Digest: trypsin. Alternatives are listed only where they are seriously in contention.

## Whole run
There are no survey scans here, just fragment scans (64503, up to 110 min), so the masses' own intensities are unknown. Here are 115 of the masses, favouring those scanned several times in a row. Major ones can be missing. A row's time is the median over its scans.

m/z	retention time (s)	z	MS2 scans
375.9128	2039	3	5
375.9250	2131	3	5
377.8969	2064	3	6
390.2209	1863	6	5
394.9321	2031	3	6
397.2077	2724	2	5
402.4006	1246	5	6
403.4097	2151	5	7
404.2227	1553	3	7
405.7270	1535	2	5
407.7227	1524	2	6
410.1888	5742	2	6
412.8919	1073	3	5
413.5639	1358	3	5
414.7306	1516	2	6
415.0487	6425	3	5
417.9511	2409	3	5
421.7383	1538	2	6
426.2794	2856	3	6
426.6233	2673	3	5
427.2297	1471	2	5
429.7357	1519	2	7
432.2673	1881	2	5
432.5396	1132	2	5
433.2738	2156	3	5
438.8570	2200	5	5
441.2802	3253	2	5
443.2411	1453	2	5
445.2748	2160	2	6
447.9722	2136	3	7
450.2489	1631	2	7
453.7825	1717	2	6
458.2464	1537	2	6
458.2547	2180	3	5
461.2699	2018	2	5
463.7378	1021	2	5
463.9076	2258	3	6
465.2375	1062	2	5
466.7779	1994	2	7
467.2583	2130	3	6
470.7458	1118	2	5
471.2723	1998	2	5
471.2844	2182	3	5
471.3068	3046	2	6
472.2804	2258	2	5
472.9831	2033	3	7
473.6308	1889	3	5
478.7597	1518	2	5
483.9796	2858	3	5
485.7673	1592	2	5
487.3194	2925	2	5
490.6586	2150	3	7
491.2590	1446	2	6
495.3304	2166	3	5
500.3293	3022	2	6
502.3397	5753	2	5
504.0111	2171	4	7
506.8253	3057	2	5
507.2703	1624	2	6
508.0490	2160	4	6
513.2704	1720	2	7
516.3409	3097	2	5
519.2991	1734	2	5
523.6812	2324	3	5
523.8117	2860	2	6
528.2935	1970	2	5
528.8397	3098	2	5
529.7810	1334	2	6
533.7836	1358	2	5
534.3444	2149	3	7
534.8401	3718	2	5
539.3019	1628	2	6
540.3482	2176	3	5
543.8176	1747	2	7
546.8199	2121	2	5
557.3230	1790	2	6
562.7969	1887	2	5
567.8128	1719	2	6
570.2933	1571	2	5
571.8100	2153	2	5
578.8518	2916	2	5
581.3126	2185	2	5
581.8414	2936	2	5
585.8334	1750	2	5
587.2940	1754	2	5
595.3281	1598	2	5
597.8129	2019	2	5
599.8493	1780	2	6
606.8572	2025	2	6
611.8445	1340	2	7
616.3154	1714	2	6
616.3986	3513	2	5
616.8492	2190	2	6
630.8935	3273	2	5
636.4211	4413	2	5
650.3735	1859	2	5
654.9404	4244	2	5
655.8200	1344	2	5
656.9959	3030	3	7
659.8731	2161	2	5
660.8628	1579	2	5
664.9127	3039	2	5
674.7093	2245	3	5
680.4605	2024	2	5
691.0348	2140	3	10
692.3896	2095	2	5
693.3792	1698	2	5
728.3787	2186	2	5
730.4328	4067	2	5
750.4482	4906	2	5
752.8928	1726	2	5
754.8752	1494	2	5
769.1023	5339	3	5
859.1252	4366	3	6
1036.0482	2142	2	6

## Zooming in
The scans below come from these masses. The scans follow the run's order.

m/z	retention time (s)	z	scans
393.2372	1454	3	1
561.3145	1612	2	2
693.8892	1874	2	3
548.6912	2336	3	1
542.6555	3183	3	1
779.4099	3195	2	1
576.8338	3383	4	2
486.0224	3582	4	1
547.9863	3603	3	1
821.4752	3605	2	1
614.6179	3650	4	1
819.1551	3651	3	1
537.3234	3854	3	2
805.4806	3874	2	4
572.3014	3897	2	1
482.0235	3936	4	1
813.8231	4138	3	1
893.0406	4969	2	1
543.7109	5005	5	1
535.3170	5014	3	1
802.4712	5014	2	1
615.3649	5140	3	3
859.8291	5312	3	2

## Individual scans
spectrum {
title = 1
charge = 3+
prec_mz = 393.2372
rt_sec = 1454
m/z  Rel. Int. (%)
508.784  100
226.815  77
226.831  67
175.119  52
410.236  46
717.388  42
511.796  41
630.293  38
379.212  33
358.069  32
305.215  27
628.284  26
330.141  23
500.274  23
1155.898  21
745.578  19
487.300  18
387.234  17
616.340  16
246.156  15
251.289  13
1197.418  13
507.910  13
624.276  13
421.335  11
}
Assignment: (+304.21)-RTEQIAR
Confidence: very high
Alternatives: none
Matched peaks: {"y1+": 175.119, "b4++": 410.236, "y6+": 717.388, "tag ion": 305.215, "y4+": 487.300, "parent-H2O+++": 387.234, "y5+": 616.340, "y2+": 246.156}

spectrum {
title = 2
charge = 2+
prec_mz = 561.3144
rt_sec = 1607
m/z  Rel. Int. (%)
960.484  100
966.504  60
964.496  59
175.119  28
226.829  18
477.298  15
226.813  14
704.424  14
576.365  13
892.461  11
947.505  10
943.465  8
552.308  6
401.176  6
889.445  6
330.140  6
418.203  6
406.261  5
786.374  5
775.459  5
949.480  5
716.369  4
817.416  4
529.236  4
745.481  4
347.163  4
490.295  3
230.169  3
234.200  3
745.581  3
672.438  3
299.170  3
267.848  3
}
Assignment: (+304.21)-TAVQAGDR
Confidence: very high
Alternatives: none
Matched peaks: {"y1+": 175.119, "b2+": 477.298, "b4+": 704.424, "b3+": 576.365, "b7+": 947.505, "parent-H2O++": 552.308, "y4-NH3+": 401.176, "y3-NH3+": 330.140, "y4+": 418.203, "b1+": 406.261, "b5+": 775.459, "y7+": 716.369, "y5-NH3+": 529.236, "y3+": 347.163, "AVQ internal": 299.170}

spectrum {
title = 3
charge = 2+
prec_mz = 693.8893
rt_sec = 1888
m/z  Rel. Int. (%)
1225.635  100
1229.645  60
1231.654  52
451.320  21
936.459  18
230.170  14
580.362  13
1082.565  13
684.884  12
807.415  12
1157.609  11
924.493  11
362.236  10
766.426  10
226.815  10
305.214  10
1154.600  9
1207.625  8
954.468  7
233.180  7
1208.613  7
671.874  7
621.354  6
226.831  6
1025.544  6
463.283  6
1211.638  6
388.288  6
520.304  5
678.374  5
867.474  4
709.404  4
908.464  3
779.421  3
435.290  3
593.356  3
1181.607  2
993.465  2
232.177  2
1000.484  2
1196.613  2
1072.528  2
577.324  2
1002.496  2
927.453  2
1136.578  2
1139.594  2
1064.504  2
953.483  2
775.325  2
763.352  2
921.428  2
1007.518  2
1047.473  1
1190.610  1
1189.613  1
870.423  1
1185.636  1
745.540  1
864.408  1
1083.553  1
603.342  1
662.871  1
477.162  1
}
Assignment: (+304.21)-GTGTGEEK(+304.21)
Confidence: very high
Alternatives: none
Matched peaks: {"y1+": 451.320, "b7+": 936.459, "y2+": 580.362, "parent-H2O++": 684.884, "b6+": 807.415, "y6+": 924.493, "b1+": 362.236, "y4+": 766.426, "tag ion": 305.214, "b4+": 621.354, "y7+": 1025.544, "b2+": 463.283, "b3+": 520.304, "b5+": 678.374, "y5+": 867.474, "y3+": 709.404, "a7+": 908.464, "a6+": 779.421, "a2+": 435.290, "a4+": 593.356, "b4-H2O+": 603.342}

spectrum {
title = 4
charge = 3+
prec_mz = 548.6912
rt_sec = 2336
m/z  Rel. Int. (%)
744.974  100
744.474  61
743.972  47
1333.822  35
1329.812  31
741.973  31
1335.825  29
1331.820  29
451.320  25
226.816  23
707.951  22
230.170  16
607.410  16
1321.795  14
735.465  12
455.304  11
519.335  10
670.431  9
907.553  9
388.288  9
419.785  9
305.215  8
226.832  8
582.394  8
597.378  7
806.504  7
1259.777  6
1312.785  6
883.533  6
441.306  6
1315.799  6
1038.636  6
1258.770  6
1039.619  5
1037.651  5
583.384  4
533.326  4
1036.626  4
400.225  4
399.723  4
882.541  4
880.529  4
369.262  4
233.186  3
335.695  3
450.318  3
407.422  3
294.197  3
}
Assignment: (+304.21)-K(+304.21)TAQGVK(+304.21)
Confidence: very high
Alternatives: none
Matched peaks: {"y1+": 451.320, "y3+": 607.410, "y4+": 735.465, "b3++": 455.304, "b4++": 519.335, "y6+": 907.553, "b2++": 419.785, "tag ion": 305.215, "b6++": 597.378, "y5+": 806.504, "b4+": 1037.651, "b1++": 369.262}

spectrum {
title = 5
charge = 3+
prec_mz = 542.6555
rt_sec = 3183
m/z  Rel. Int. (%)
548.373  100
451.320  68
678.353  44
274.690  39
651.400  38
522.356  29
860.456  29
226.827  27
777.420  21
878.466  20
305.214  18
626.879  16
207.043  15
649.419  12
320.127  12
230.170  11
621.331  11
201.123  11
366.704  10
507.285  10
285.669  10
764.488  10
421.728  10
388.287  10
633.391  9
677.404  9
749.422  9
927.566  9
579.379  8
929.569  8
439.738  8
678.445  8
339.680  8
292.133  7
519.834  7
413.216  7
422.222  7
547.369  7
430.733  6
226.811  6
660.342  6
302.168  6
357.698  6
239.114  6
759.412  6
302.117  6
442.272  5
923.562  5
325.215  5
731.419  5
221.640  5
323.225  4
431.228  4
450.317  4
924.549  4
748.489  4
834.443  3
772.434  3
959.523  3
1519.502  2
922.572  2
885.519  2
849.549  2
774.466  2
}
Assignment: (+304.21)-W(+15.99)NGVTVTPK(+304.21)
Confidence: high
Alternatives: none
Matched peaks: {"y2+": 548.373, "y1+": 451.320, "b3+": 678.353, "y2++": 274.690, "b5-H2O+": 860.456, "b4+": 777.420, "b5+": 878.466, "tag ion": 305.214, "y3+": 649.419, "b2+": 621.331, "VT internal": 201.123, "b1+": 507.285, "a4+": 749.422, "b3-H2O+": 660.342, "TVT internal": 302.168, "b4-H2O+": 759.412, "y3++": 325.215, "y4+": 748.489, "b6-H2O+": 959.523}

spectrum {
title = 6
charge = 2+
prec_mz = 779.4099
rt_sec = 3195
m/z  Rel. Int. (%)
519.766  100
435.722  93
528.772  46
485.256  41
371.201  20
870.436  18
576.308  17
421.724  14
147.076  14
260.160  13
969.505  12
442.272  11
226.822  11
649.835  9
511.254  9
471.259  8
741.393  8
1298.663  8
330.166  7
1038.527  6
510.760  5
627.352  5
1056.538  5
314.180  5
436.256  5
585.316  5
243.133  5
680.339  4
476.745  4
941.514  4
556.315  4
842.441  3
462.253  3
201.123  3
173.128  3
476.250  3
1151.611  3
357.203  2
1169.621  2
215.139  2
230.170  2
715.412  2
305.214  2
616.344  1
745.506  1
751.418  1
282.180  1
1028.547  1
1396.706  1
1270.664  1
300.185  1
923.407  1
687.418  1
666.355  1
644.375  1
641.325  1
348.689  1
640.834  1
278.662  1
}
Assignment: (+304.21)-HGGANEVSLEIQ
Confidence: very high
Alternatives: none
Matched peaks: {"b8-H2O++": 519.766, "b6++": 435.722, "b8++": 528.772, "b7++": 485.256, "b6+": 870.436, "b9-H2O++": 576.308, "y1+": 147.076, "y2+": 260.160, "b7+": 969.505, "b1+": 442.272, "b10++": 649.835, "b5+": 741.393, "b10+": 1298.663, "SLE internal": 330.166, "b8-H2O+": 1038.527, "b4+": 627.352, "b8+": 1056.538, "b9++": 585.316, "y2-NH3+": 243.133, "b7-NH3++": 476.745, "a7+": 941.514, "b3+": 556.315, "a6+": 842.441, "SL internal": 201.123, "SL-CO internal": 173.128, "b7-H2O++": 476.250, "b9-H2O+": 1151.611, "b9+": 1169.621, "tag ion": 305.214, "a8+": 1028.547, "a10+": 1270.664, "b10-NH3++": 641.325, "b10-H2O++": 640.834}

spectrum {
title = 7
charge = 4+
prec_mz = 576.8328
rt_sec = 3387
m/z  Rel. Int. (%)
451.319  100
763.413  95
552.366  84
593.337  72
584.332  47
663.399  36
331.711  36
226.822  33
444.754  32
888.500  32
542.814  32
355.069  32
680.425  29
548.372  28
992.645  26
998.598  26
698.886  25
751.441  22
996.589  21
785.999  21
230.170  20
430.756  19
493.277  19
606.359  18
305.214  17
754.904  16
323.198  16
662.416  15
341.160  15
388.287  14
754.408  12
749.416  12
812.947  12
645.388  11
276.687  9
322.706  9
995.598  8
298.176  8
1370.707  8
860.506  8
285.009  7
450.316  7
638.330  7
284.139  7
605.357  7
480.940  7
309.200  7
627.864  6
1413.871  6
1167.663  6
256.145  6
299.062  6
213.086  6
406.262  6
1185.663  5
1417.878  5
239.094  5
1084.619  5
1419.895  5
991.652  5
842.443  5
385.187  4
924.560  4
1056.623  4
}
Assignment: NFGK(+304.21)HPVTPWGVQTK(+304.21)
Confidence: very high
Alternatives: none
Matched peaks: {"y1+": 451.319, "b11++": 763.413, "y2+": 552.366, "b8++": 593.337, "b8-H2O++": 584.332, "y3-NH3+": 663.399, "y3-H2O++": 331.711, "b5++": 444.754, "b5+": 888.500, "b7++": 542.814, "y3+": 680.425, "b4+": 751.441, "b6++": 493.277, "tag ion": 305.214, "b11-NH3++": 754.904, "y3-H2O+": 662.416, "PWG internal": 341.160, "b11-H2O++": 754.408, "b12++": 812.947, "y2++": 276.687, "PVT internal": 298.176, "a5+": 860.506, "PVTPWG internal": 638.330, "PW internal": 284.139, "b8-H2O+": 1167.663, "PW-CO internal": 256.145, "b8+": 1185.663, "b7+": 1084.619, "TPW internal": 385.187, "a7+": 1056.623}

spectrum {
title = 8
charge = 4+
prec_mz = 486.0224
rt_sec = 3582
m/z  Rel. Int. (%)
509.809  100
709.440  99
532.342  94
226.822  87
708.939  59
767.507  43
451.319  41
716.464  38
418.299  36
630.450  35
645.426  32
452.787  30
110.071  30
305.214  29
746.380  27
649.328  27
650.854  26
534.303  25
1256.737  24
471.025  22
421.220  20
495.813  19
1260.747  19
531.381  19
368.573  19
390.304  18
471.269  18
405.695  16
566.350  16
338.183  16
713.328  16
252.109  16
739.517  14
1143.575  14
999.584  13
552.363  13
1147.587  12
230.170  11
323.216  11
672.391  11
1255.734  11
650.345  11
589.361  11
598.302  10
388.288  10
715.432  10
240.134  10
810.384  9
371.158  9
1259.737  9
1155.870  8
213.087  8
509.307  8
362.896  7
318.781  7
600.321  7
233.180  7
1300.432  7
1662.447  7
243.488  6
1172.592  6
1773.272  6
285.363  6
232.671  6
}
Assignment: (+304.21)-LIVHHNLPDLM(+15.99)YR
Confidence: very high
Alternatives: none
Matched peaks: {"b6++": 509.809, "b4+": 767.507, "b1+": 418.299, "b3+": 630.450, "b5++": 452.787, "imm. H": 110.071, "tag ion": 305.214, "y6-CH4SO+": 746.380, "y5-CH4SO+": 649.328, "y4-CH4SO+": 534.303, "y3-CH4SO+": 421.220, "b2+": 531.381, "a1+": 390.304, "y6++": 405.695, "b7++": 566.350, "y2+": 338.183, "y5+": 713.328, "a4+": 739.517, "b9++": 672.391, "y4+": 598.302, "y6+": 810.384}

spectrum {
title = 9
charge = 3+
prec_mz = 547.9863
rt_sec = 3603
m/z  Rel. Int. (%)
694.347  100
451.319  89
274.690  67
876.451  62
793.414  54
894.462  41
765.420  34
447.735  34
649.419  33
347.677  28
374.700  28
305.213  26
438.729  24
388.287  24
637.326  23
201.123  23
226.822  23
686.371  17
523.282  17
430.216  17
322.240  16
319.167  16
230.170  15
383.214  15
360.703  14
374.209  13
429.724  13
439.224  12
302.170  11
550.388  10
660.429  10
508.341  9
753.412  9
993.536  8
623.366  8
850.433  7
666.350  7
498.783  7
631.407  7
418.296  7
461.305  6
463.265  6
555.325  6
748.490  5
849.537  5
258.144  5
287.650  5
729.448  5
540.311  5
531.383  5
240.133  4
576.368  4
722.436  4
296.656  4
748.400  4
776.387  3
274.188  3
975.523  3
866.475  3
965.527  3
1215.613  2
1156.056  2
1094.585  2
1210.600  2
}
Against scan 5, the neutral mass is about 15.99 Da heavier. The peaks in common include that scan's y1+, y2++, y3+ and y4+. Moved by the same mass: scan 5's b1+ to 523.282, b2+ to 637.326, b3+ to 694.347, b4+ to 793.414, b5+ to 894.462.
Assignment: (+304.21)-W(+31.99)NGVTVTPK(+304.21)
Confidence: high
Alternatives: none
Matched peaks: {"b3+": 694.347, "y1+": 451.319, "y2++": 274.690, "b5-H2O+": 876.451, "b4+": 793.414, "b5+": 894.462, "a4+": 765.420, "y3+": 649.419, "tag ion": 305.213, "b2+": 637.326, "VT internal": 201.123, "b1+": 523.282, "TVT internal": 302.170, "b6+": 993.536, "a3+": 666.350, "y3-H2O+": 631.407, "y4+": 748.490, "y5+": 849.537, "GVT internal": 258.144, "GVT-H2O internal": 240.133, "b4-NH3+": 776.387, "b6-H2O+": 975.523, "b7+": 1094.585}

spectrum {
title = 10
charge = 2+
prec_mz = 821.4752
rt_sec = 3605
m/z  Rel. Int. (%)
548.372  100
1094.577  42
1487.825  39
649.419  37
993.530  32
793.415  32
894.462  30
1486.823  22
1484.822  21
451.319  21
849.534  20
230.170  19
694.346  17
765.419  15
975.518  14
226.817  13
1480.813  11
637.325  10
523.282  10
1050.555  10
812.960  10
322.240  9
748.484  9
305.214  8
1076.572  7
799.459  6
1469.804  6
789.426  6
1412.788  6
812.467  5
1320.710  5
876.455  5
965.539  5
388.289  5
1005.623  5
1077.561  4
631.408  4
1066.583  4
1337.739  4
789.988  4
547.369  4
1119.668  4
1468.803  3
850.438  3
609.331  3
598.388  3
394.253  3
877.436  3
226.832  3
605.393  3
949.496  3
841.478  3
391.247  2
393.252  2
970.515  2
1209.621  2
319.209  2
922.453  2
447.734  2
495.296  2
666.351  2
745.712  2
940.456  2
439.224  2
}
Same neutral mass as scan 9, at another charge and at about the same time. The peaks in common include scan 9's b4+, b5+, b6+, b7+, y1+, y3+, y4+ and y5+.
Assignment: (+304.21)-W(+31.99)NGVTVTPK(+304.21)
Confidence: high
Alternatives: none
Matched peaks: {"y2+": 548.372, "b7+": 1094.577, "y3+": 649.419, "b6+": 993.530, "b4+": 793.415, "b5+": 894.462, "y1+": 451.319, "y5+": 849.534, "b3+": 694.346, "a4+": 765.419, "b6-H2O+": 975.518, "b2+": 637.325, "b1+": 523.282, "parent-NH3++": 812.960, "y4+": 748.484, "tag ion": 305.214, "b7-H2O+": 1076.572, "parent-H2O++": 812.467, "b5-H2O+": 876.455, "a6+": 965.539, "y7+": 1005.623, "y3-H2O+": 631.408, "a7+": 1066.583, "y8+": 1119.668, "a2+": 609.331, "b5-NH3+": 877.436, "a3+": 666.351}

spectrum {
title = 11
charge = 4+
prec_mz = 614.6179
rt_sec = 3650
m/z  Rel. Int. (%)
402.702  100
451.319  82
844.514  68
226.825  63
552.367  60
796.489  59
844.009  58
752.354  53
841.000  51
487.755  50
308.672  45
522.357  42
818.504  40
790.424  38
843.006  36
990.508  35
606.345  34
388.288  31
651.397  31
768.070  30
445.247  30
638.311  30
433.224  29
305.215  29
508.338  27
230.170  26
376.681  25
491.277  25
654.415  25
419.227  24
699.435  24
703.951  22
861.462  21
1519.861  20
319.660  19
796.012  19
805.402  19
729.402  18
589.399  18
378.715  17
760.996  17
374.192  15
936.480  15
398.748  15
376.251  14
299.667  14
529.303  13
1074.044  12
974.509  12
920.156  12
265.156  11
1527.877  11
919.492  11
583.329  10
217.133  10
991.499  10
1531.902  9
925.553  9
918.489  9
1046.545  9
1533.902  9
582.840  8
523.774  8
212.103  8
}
Assignment: (+304.21)-EGM(+15.99)NIAIVGK(+304.21)PNVGK(+304.21)
Confidence: very high
Alternatives: none
Matched peaks: {"y1+": 451.319, "b4+": 752.354, "y5+": 818.504, "b3+": 638.311, "tag ion": 305.215, "y2+": 508.338, "b2+": 491.277, "y7++": 654.415, "y8++": 703.951, "y10++": 796.012, "y3-H2O+": 589.399, "b6+": 936.480}

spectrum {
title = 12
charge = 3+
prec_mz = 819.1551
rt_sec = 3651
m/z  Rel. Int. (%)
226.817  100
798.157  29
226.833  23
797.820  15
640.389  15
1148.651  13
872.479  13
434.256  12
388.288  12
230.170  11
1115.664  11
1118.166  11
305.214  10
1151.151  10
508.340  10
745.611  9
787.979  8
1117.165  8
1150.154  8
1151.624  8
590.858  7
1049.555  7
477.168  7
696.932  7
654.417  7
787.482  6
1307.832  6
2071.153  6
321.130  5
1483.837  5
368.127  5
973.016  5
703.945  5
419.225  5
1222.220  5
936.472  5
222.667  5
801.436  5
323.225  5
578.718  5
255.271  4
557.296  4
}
The same neutral mass as scan 11, in a different charge state and at about the same time. Recurring here: that scan's b6+, y2+, y7++ and y8++.
Assignment: (+304.21)-EGM(+15.99)NIAIVGK(+304.21)PNVGK(+304.21)
Confidence: high
Alternatives: none
Matched peaks: {"parent-CH4SO+++ isotope": 798.157, "parent-CH4SO+++": 797.820, "b8+": 1148.651, "b6-CH4SO+": 872.479, "b1+": 434.256, "tag ion": 305.214, "y2+": 508.340, "b7+": 1049.555, "y7++": 654.417, "y7+": 1307.832, "y8++": 703.945, "b6+": 936.472, "b5-CH4SO+": 801.436}

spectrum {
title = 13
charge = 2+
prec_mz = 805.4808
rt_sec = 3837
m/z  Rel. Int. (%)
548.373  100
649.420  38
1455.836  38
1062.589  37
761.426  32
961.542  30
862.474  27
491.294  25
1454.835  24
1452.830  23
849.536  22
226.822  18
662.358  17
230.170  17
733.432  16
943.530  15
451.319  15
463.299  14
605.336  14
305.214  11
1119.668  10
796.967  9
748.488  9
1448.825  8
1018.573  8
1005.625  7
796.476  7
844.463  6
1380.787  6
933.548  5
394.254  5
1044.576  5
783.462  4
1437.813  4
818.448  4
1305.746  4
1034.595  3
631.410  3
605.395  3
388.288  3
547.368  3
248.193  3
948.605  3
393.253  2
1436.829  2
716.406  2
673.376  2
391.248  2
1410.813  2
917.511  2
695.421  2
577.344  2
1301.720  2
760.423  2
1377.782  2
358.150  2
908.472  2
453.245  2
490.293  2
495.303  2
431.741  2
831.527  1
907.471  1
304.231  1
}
Relative to scan 5, this peptide measures about 16.00 Da lighter. The peaks in common include scan 5's y1+, y2+, y3+ and y4+. Shifted by that mass: scan 5's b1+ to 491.294, b2+ to 605.336, b3+ to 662.358, b4+ to 761.426, b5+ to 862.474.
Assignment: (+304.21)-WNGVTVTPK(+304.21)
Confidence: very high
Alternatives: none
Matched peaks: {"y2+": 548.373, "y3+": 649.420, "b7+": 1062.589, "b4+": 761.426, "b6+": 961.542, "b5+": 862.474, "b1+": 491.294, "y5+": 849.536, "b3+": 662.358, "a4+": 733.432, "b6-H2O+": 943.530, "y1+": 451.319, "a1+": 463.299, "b2+": 605.336, "tag ion": 305.214, "y8+": 1119.668, "parent-NH3++": 796.967, "y4+": 748.488, "y7+": 1005.625, "parent-H2O++": 796.476, "b5-H2O+": 844.463, "a6+": 933.548, "b7-H2O+": 1044.576, "a7+": 1034.595, "y3-H2O+": 631.410, "y6+": 948.605, "a2+": 577.344, "y5-H2O+": 831.527}

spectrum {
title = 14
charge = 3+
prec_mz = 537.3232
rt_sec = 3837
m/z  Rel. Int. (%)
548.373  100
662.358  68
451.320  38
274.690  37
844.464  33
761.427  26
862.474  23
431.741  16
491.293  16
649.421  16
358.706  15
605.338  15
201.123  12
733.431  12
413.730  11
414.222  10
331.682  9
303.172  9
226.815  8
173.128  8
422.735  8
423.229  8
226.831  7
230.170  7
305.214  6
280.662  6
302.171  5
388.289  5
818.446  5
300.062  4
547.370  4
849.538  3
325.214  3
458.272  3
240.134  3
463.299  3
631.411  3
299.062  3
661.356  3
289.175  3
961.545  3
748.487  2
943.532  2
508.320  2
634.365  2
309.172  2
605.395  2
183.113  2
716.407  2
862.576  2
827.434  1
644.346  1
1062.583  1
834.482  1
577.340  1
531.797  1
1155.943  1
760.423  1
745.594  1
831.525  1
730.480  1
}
Same neutral mass as scan 13, in a different charge state and at about the same time. Recurring here: scan 13's b5+, b6+, b7+, y1+, y2+, y3+, y4+ and y5+.
Assignment: (+304.21)-WNGVTVTPK(+304.21)
Confidence: very high
Alternatives: none
Matched peaks: {"y2+": 548.373, "b3+": 662.358, "y1+": 451.320, "y2++": 274.690, "b5-H2O+": 844.464, "b4+": 761.427, "b5+": 862.474, "b1+": 491.293, "y3+": 649.421, "b2+": 605.338, "VT internal": 201.123, "a4+": 733.431, "VT-CO internal": 173.128, "tag ion": 305.214, "TVT internal": 302.171, "y5+": 849.538, "y3++": 325.214, "a1+": 463.299, "y3-H2O+": 631.411, "b6+": 961.545, "y4+": 748.487, "b6-H2O+": 943.532, "a3+": 634.365, "VT-H2O internal": 183.113, "b3-H2O+": 644.346, "b7+": 1062.583, "a5+": 834.482, "a2+": 577.340, "y5-H2O+": 831.525, "y4-H2O+": 730.480}

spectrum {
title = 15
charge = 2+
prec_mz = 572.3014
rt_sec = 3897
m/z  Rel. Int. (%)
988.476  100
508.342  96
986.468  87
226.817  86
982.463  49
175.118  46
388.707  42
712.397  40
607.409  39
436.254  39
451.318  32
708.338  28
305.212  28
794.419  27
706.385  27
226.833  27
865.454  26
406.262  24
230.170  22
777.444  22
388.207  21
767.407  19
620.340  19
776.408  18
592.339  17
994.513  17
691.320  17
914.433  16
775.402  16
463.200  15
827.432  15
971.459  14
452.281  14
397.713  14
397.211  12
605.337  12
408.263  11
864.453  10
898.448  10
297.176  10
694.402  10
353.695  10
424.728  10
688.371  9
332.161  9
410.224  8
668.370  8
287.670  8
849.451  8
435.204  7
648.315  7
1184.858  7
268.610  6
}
Assignment: (+304.21)-MPSFMAR
Confidence: high
Alternatives: none
Matched peaks: {"y1+": 175.118, "b1+": 436.254, "tag ion": 305.212, "b4+": 767.407, "b3+": 620.340, "a3+": 592.339, "y6-NH3+": 691.320, "a1+": 408.263, "b5+": 898.448}

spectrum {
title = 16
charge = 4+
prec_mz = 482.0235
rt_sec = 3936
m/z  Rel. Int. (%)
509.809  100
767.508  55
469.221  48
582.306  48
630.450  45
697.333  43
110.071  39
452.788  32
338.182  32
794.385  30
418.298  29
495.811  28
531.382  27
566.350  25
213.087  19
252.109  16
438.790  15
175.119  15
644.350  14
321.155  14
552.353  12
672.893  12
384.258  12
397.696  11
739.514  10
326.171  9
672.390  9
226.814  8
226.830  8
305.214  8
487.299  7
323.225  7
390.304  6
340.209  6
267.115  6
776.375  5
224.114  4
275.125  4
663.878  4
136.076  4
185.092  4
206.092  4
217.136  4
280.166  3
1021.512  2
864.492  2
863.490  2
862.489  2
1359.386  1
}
Compared with scan 8, this peptide measures about 16.00 Da lighter. The peaks in common include that scan's b2+, b3+, b4+, b5++, b6++, b7++, b9++ and y2+. Shifted by that mass, divided by the ion's charge: that scan's y4+ to 582.306, y5+ to 697.333, y6+ to 794.385, y6++ to 397.696.
Assignment: (+304.21)-LIVHHNLPDLMYR
Confidence: very high
Alternatives: none
Matched peaks: {"b6++": 509.809, "b4+": 767.508, "y3+": 469.221, "y4+": 582.306, "b3+": 630.450, "y5+": 697.333, "imm. H": 110.071, "b5++": 452.788, "y2+": 338.182, "y6+": 794.385, "b1+": 418.298, "b2+": 531.382, "b7++": 566.350, "PD internal": 213.087, "HN internal": 252.109, "y1+": 175.119, "y2-NH3+": 321.155, "b9++ isotope": 672.893, "b4++": 384.258, "y6++": 397.696, "a4+": 739.514, "LPD internal": 326.171, "b9++": 672.390, "tag ion": 305.214, "a1+": 390.304, "b6+++": 340.209, "y6-H2O+": 776.375, "HN-CO internal": 224.114, "HH internal": 275.125, "b9-NH3++": 663.878, "imm. Y": 136.076, "PD-CO internal": 185.092, "y8+": 1021.512}

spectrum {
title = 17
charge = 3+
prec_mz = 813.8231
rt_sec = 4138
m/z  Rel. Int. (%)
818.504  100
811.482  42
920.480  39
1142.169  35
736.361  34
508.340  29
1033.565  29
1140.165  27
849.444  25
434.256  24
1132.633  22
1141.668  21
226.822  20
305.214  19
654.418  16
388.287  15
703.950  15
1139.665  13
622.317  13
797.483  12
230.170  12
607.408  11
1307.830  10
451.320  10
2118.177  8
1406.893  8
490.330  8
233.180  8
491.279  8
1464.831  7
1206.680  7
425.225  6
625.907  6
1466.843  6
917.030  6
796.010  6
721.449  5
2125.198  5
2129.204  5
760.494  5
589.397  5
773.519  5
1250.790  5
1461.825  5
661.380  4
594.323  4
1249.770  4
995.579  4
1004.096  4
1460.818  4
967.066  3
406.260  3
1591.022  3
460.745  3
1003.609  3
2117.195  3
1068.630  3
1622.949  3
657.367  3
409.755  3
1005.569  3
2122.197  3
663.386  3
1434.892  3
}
Against scan 11, the neutral mass is about 16.00 Da lighter. Recurring here: scan 11's b2+, y1+, y2+, y5+, y7++, y8++ and y10++. Moved by the same mass: that scan's b3+ to 622.317, b4+ to 736.361, b6+ to 920.480.
Assignment: (+304.21)-EGMNIAIVGK(+304.21)PNVGK(+304.21)
Confidence: very high
Alternatives: none
Matched peaks: {"y5+": 818.504, "b10++": 811.482, "b6+": 920.480, "b4+": 736.361, "y2+": 508.340, "b7+": 1033.565, "b5+": 849.444, "b1+": 434.256, "b8+": 1132.633, "tag ion": 305.214, "y7++": 654.418, "y8++": 703.950, "b3+": 622.317, "y3+": 607.408, "y7+": 1307.830, "y1+": 451.320, "y8+": 1406.893, "y2-H2O+": 490.330, "b2+": 491.279, "y6++": 625.907, "b12++": 917.030, "y10++": 796.010, "y4+": 721.449, "y9++": 760.494, "y3-H2O+": 589.397, "a3+": 594.323, "a1+": 406.260, "y10+": 1591.022, "y14++": 1003.609, "y5++": 409.755, "a7+": 1005.569}

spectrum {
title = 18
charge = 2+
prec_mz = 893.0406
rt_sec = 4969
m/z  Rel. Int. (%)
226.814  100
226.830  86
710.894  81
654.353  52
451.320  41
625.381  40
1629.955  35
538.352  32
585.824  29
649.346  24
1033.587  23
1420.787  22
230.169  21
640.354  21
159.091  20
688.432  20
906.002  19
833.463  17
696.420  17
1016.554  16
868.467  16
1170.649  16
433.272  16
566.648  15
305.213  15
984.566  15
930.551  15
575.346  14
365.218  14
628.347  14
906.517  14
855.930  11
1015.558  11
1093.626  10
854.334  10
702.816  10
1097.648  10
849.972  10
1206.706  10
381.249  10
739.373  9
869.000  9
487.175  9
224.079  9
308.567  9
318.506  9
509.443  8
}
Assignment: (+304.21)-QAAILEYLQK(+304.21)
Confidence: high
Alternatives: none
Matched peaks: {"y1+": 451.320, "b4+": 688.432, "b1+": 433.272, "tag ion": 305.213, "y5+": 984.566, "b6+": 930.551, "b3+": 575.346, "b7+": 1093.626, "y6+": 1097.648, "b8+": 1206.706}

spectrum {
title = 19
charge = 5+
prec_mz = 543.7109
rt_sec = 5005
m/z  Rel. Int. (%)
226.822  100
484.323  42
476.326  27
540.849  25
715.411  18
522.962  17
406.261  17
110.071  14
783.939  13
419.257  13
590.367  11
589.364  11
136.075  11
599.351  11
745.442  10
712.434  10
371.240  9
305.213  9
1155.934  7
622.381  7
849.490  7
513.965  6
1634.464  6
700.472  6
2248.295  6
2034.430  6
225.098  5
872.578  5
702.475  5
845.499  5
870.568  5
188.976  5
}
Assignment: (+304.21)-TIK(+304.21)EYADHIWHIDPVRL
Confidence: very high
Alternatives: none
Matched peaks: {"y4+": 484.323, "b3++": 476.326, "b4++": 540.849, "b7++": 715.411, "b8+++": 522.962, "b1+": 406.261, "imm. H": 110.071, "b8++": 783.939, "imm. Y": 136.075, "y5+": 599.351, "y6+": 712.434, "tag ion": 305.213, "b5++": 622.381, "y7+": 849.490}

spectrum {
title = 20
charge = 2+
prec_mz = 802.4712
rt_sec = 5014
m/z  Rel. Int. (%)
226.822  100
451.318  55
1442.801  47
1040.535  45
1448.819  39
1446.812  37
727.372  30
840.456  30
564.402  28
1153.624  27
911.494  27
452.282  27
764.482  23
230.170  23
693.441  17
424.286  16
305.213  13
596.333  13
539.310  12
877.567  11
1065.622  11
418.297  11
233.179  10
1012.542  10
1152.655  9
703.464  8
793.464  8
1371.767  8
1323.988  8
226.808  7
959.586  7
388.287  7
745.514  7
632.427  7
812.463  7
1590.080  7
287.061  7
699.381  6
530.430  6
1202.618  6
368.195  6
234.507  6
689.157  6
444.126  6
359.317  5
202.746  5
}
Assignment: (+304.21)-FSGMLAEIK(+304.21)
Confidence: very high
Alternatives: none
Matched peaks: {"y1+": 451.318, "b7+": 1040.535, "b4+": 727.372, "b5+": 840.456, "y2+": 564.402, "b8+": 1153.624, "b6+": 911.494, "b1+": 452.282, "y4+": 764.482, "y3+": 693.441, "a1+": 424.286, "tag ion": 305.213, "b3+": 596.333, "b2+": 539.310, "y5+": 877.567, "y7+": 1065.622, "a7+": 1012.542, "y8+": 1152.655, "parent-H2O++": 793.464, "a5+": 812.463, "a4+": 699.381}

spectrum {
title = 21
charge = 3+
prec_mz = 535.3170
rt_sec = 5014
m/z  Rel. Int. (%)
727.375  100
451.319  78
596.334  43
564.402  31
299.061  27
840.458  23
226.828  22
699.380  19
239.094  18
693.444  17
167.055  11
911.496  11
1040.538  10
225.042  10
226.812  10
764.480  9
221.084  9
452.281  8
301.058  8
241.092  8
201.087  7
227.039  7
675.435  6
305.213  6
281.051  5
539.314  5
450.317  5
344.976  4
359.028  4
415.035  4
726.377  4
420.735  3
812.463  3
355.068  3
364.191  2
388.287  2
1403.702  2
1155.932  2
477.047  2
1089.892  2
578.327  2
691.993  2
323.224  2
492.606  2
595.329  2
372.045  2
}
Same neutral mass as scan 20, in a different charge state and at about the same time. The peaks in common include that scan's b4+, b5+, b6+, b7+, y1+, y2+, y3+ and y4+.
Assignment: (+304.21)-FSGMLAEIK(+304.21)
Confidence: very high
Alternatives: none
Matched peaks: {"b4+": 727.375, "y1+": 451.319, "b3+": 596.334, "y2+": 564.402, "b5+": 840.458, "a4+": 699.380, "y3+": 693.444, "b6+": 911.496, "b7+": 1040.538, "y4+": 764.480, "b1+": 452.281, "AE internal": 201.087, "y3-H2O+": 675.435, "tag ion": 305.213, "b2+": 539.314, "a5+": 812.463, "b3-H2O+": 578.327}

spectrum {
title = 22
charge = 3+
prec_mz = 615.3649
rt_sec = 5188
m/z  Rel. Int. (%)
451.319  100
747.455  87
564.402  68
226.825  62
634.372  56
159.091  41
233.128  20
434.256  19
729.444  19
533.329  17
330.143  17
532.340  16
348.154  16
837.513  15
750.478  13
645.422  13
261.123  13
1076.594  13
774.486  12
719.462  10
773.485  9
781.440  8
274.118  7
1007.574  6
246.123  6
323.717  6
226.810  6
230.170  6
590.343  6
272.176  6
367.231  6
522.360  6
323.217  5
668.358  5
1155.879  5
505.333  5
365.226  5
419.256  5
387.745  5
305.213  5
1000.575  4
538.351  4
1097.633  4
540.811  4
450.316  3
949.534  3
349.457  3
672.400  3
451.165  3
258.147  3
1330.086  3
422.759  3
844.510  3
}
Assignment: (+304.21)-EVTLPYSWLK(+304.21)
Confidence: very high
Alternatives: none
Matched peaks: {"y1+": 451.319, "b4+": 747.455, "y2+": 564.402, "b3+": 634.372, "imm. W": 159.091, "PY-CO internal": 233.128, "b1+": 434.256, "b4-H2O+": 729.444, "b2+": 533.329, "PYS-H2O internal": 330.143, "PYS internal": 348.154, "y4+": 837.513, "y3+": 750.478, "PY internal": 261.123, "b7-H2O+": 1076.594, "a4+": 719.462, "SW internal": 274.118, "b6+": 1007.574, "SW-CO internal": 246.123, "y3-NH3++": 367.231, "a2+": 505.333, "y4++": 419.256, "tag ion": 305.213, "y5+": 1000.575, "y6+": 1097.633, "b5+": 844.510}

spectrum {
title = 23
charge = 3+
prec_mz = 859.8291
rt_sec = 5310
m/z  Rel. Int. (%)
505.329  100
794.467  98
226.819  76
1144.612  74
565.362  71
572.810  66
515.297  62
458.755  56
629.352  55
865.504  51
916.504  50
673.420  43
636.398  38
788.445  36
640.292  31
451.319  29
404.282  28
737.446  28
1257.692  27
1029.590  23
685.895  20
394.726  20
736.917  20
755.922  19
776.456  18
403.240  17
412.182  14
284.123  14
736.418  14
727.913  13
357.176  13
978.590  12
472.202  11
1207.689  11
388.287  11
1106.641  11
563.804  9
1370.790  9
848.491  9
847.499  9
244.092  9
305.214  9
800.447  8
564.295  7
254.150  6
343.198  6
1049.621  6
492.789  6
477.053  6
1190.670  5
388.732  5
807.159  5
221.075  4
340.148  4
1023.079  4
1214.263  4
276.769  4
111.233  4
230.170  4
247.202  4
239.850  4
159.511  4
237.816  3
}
Assignment: (+304.21)-VTPADQIDIITGALAGTANK(+304.21)
Confidence: very high
Alternatives: none
Matched peaks: {"b2+": 505.329, "y5+": 794.467, "b8+": 1144.612, "y2+": 565.362, "y6+": 865.504, "b6+": 916.504, "b4+": 673.420, "y3+": 636.398, "b5+": 788.445, "PADQID internal": 640.292, "y1+": 451.319, "b1+": 404.282, "y4+": 737.446, "b9+": 1257.692, "b7+": 1029.590, "y5-H2O+": 776.456, "PADQ internal": 412.182, "PAD internal": 284.123, "DQI internal": 357.176, "y7+": 978.590, "DQID internal": 472.202, "y10+": 1207.689, "y9+": 1106.641, "b10+": 1370.790, "y6-H2O+": 847.499, "DQ internal": 244.092, "tag ion": 305.214, "ITGA internal": 343.198, "y8+": 1049.621, "y10-NH3+": 1190.670, "y5-H2O++": 388.732}

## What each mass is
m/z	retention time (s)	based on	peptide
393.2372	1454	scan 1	(+304.21)-RTEQIAR
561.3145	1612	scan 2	(+304.21)-TAVQAGDR
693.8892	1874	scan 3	(+304.21)-GTGTGEEK(+304.21)
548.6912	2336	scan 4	(+304.21)-K(+304.21)TAQGVK(+304.21)
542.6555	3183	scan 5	(+304.21)-W(+15.99)NGVTVTPK(+304.21)
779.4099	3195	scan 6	(+304.21)-HGGANEVSLEIQ
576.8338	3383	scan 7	NFGK(+304.21)HPVTPWGVQTK(+304.21)
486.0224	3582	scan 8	(+304.21)-LIVHHNLPDLM(+15.99)YR
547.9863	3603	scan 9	(+304.21)-W(+31.99)NGVTVTPK(+304.21)
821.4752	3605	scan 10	(+304.21)-W(+31.99)NGVTVTPK(+304.21)
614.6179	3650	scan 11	(+304.21)-EGM(+15.99)NIAIVGK(+304.21)PNVGK(+304.21)
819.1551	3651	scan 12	(+304.21)-EGM(+15.99)NIAIVGK(+304.21)PNVGK(+304.21)
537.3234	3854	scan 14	(+304.21)-WNGVTVTPK(+304.21)
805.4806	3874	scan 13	(+304.21)-WNGVTVTPK(+304.21)
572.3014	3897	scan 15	(+304.21)-MPSFMAR
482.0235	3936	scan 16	(+304.21)-LIVHHNLPDLMYR
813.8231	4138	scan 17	(+304.21)-EGMNIAIVGK(+304.21)PNVGK(+304.21)
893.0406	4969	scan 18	(+304.21)-QAAILEYLQK(+304.21)
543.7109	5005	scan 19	(+304.21)-TIK(+304.21)EYADHIWHIDPVRL
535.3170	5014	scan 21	(+304.21)-FSGMLAEIK(+304.21)
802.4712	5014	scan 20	(+304.21)-FSGMLAEIK(+304.21)
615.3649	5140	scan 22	(+304.21)-EVTLPYSWLK(+304.21)
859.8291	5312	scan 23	(+304.21)-VTPADQIDIITGALAGTANK(+304.21)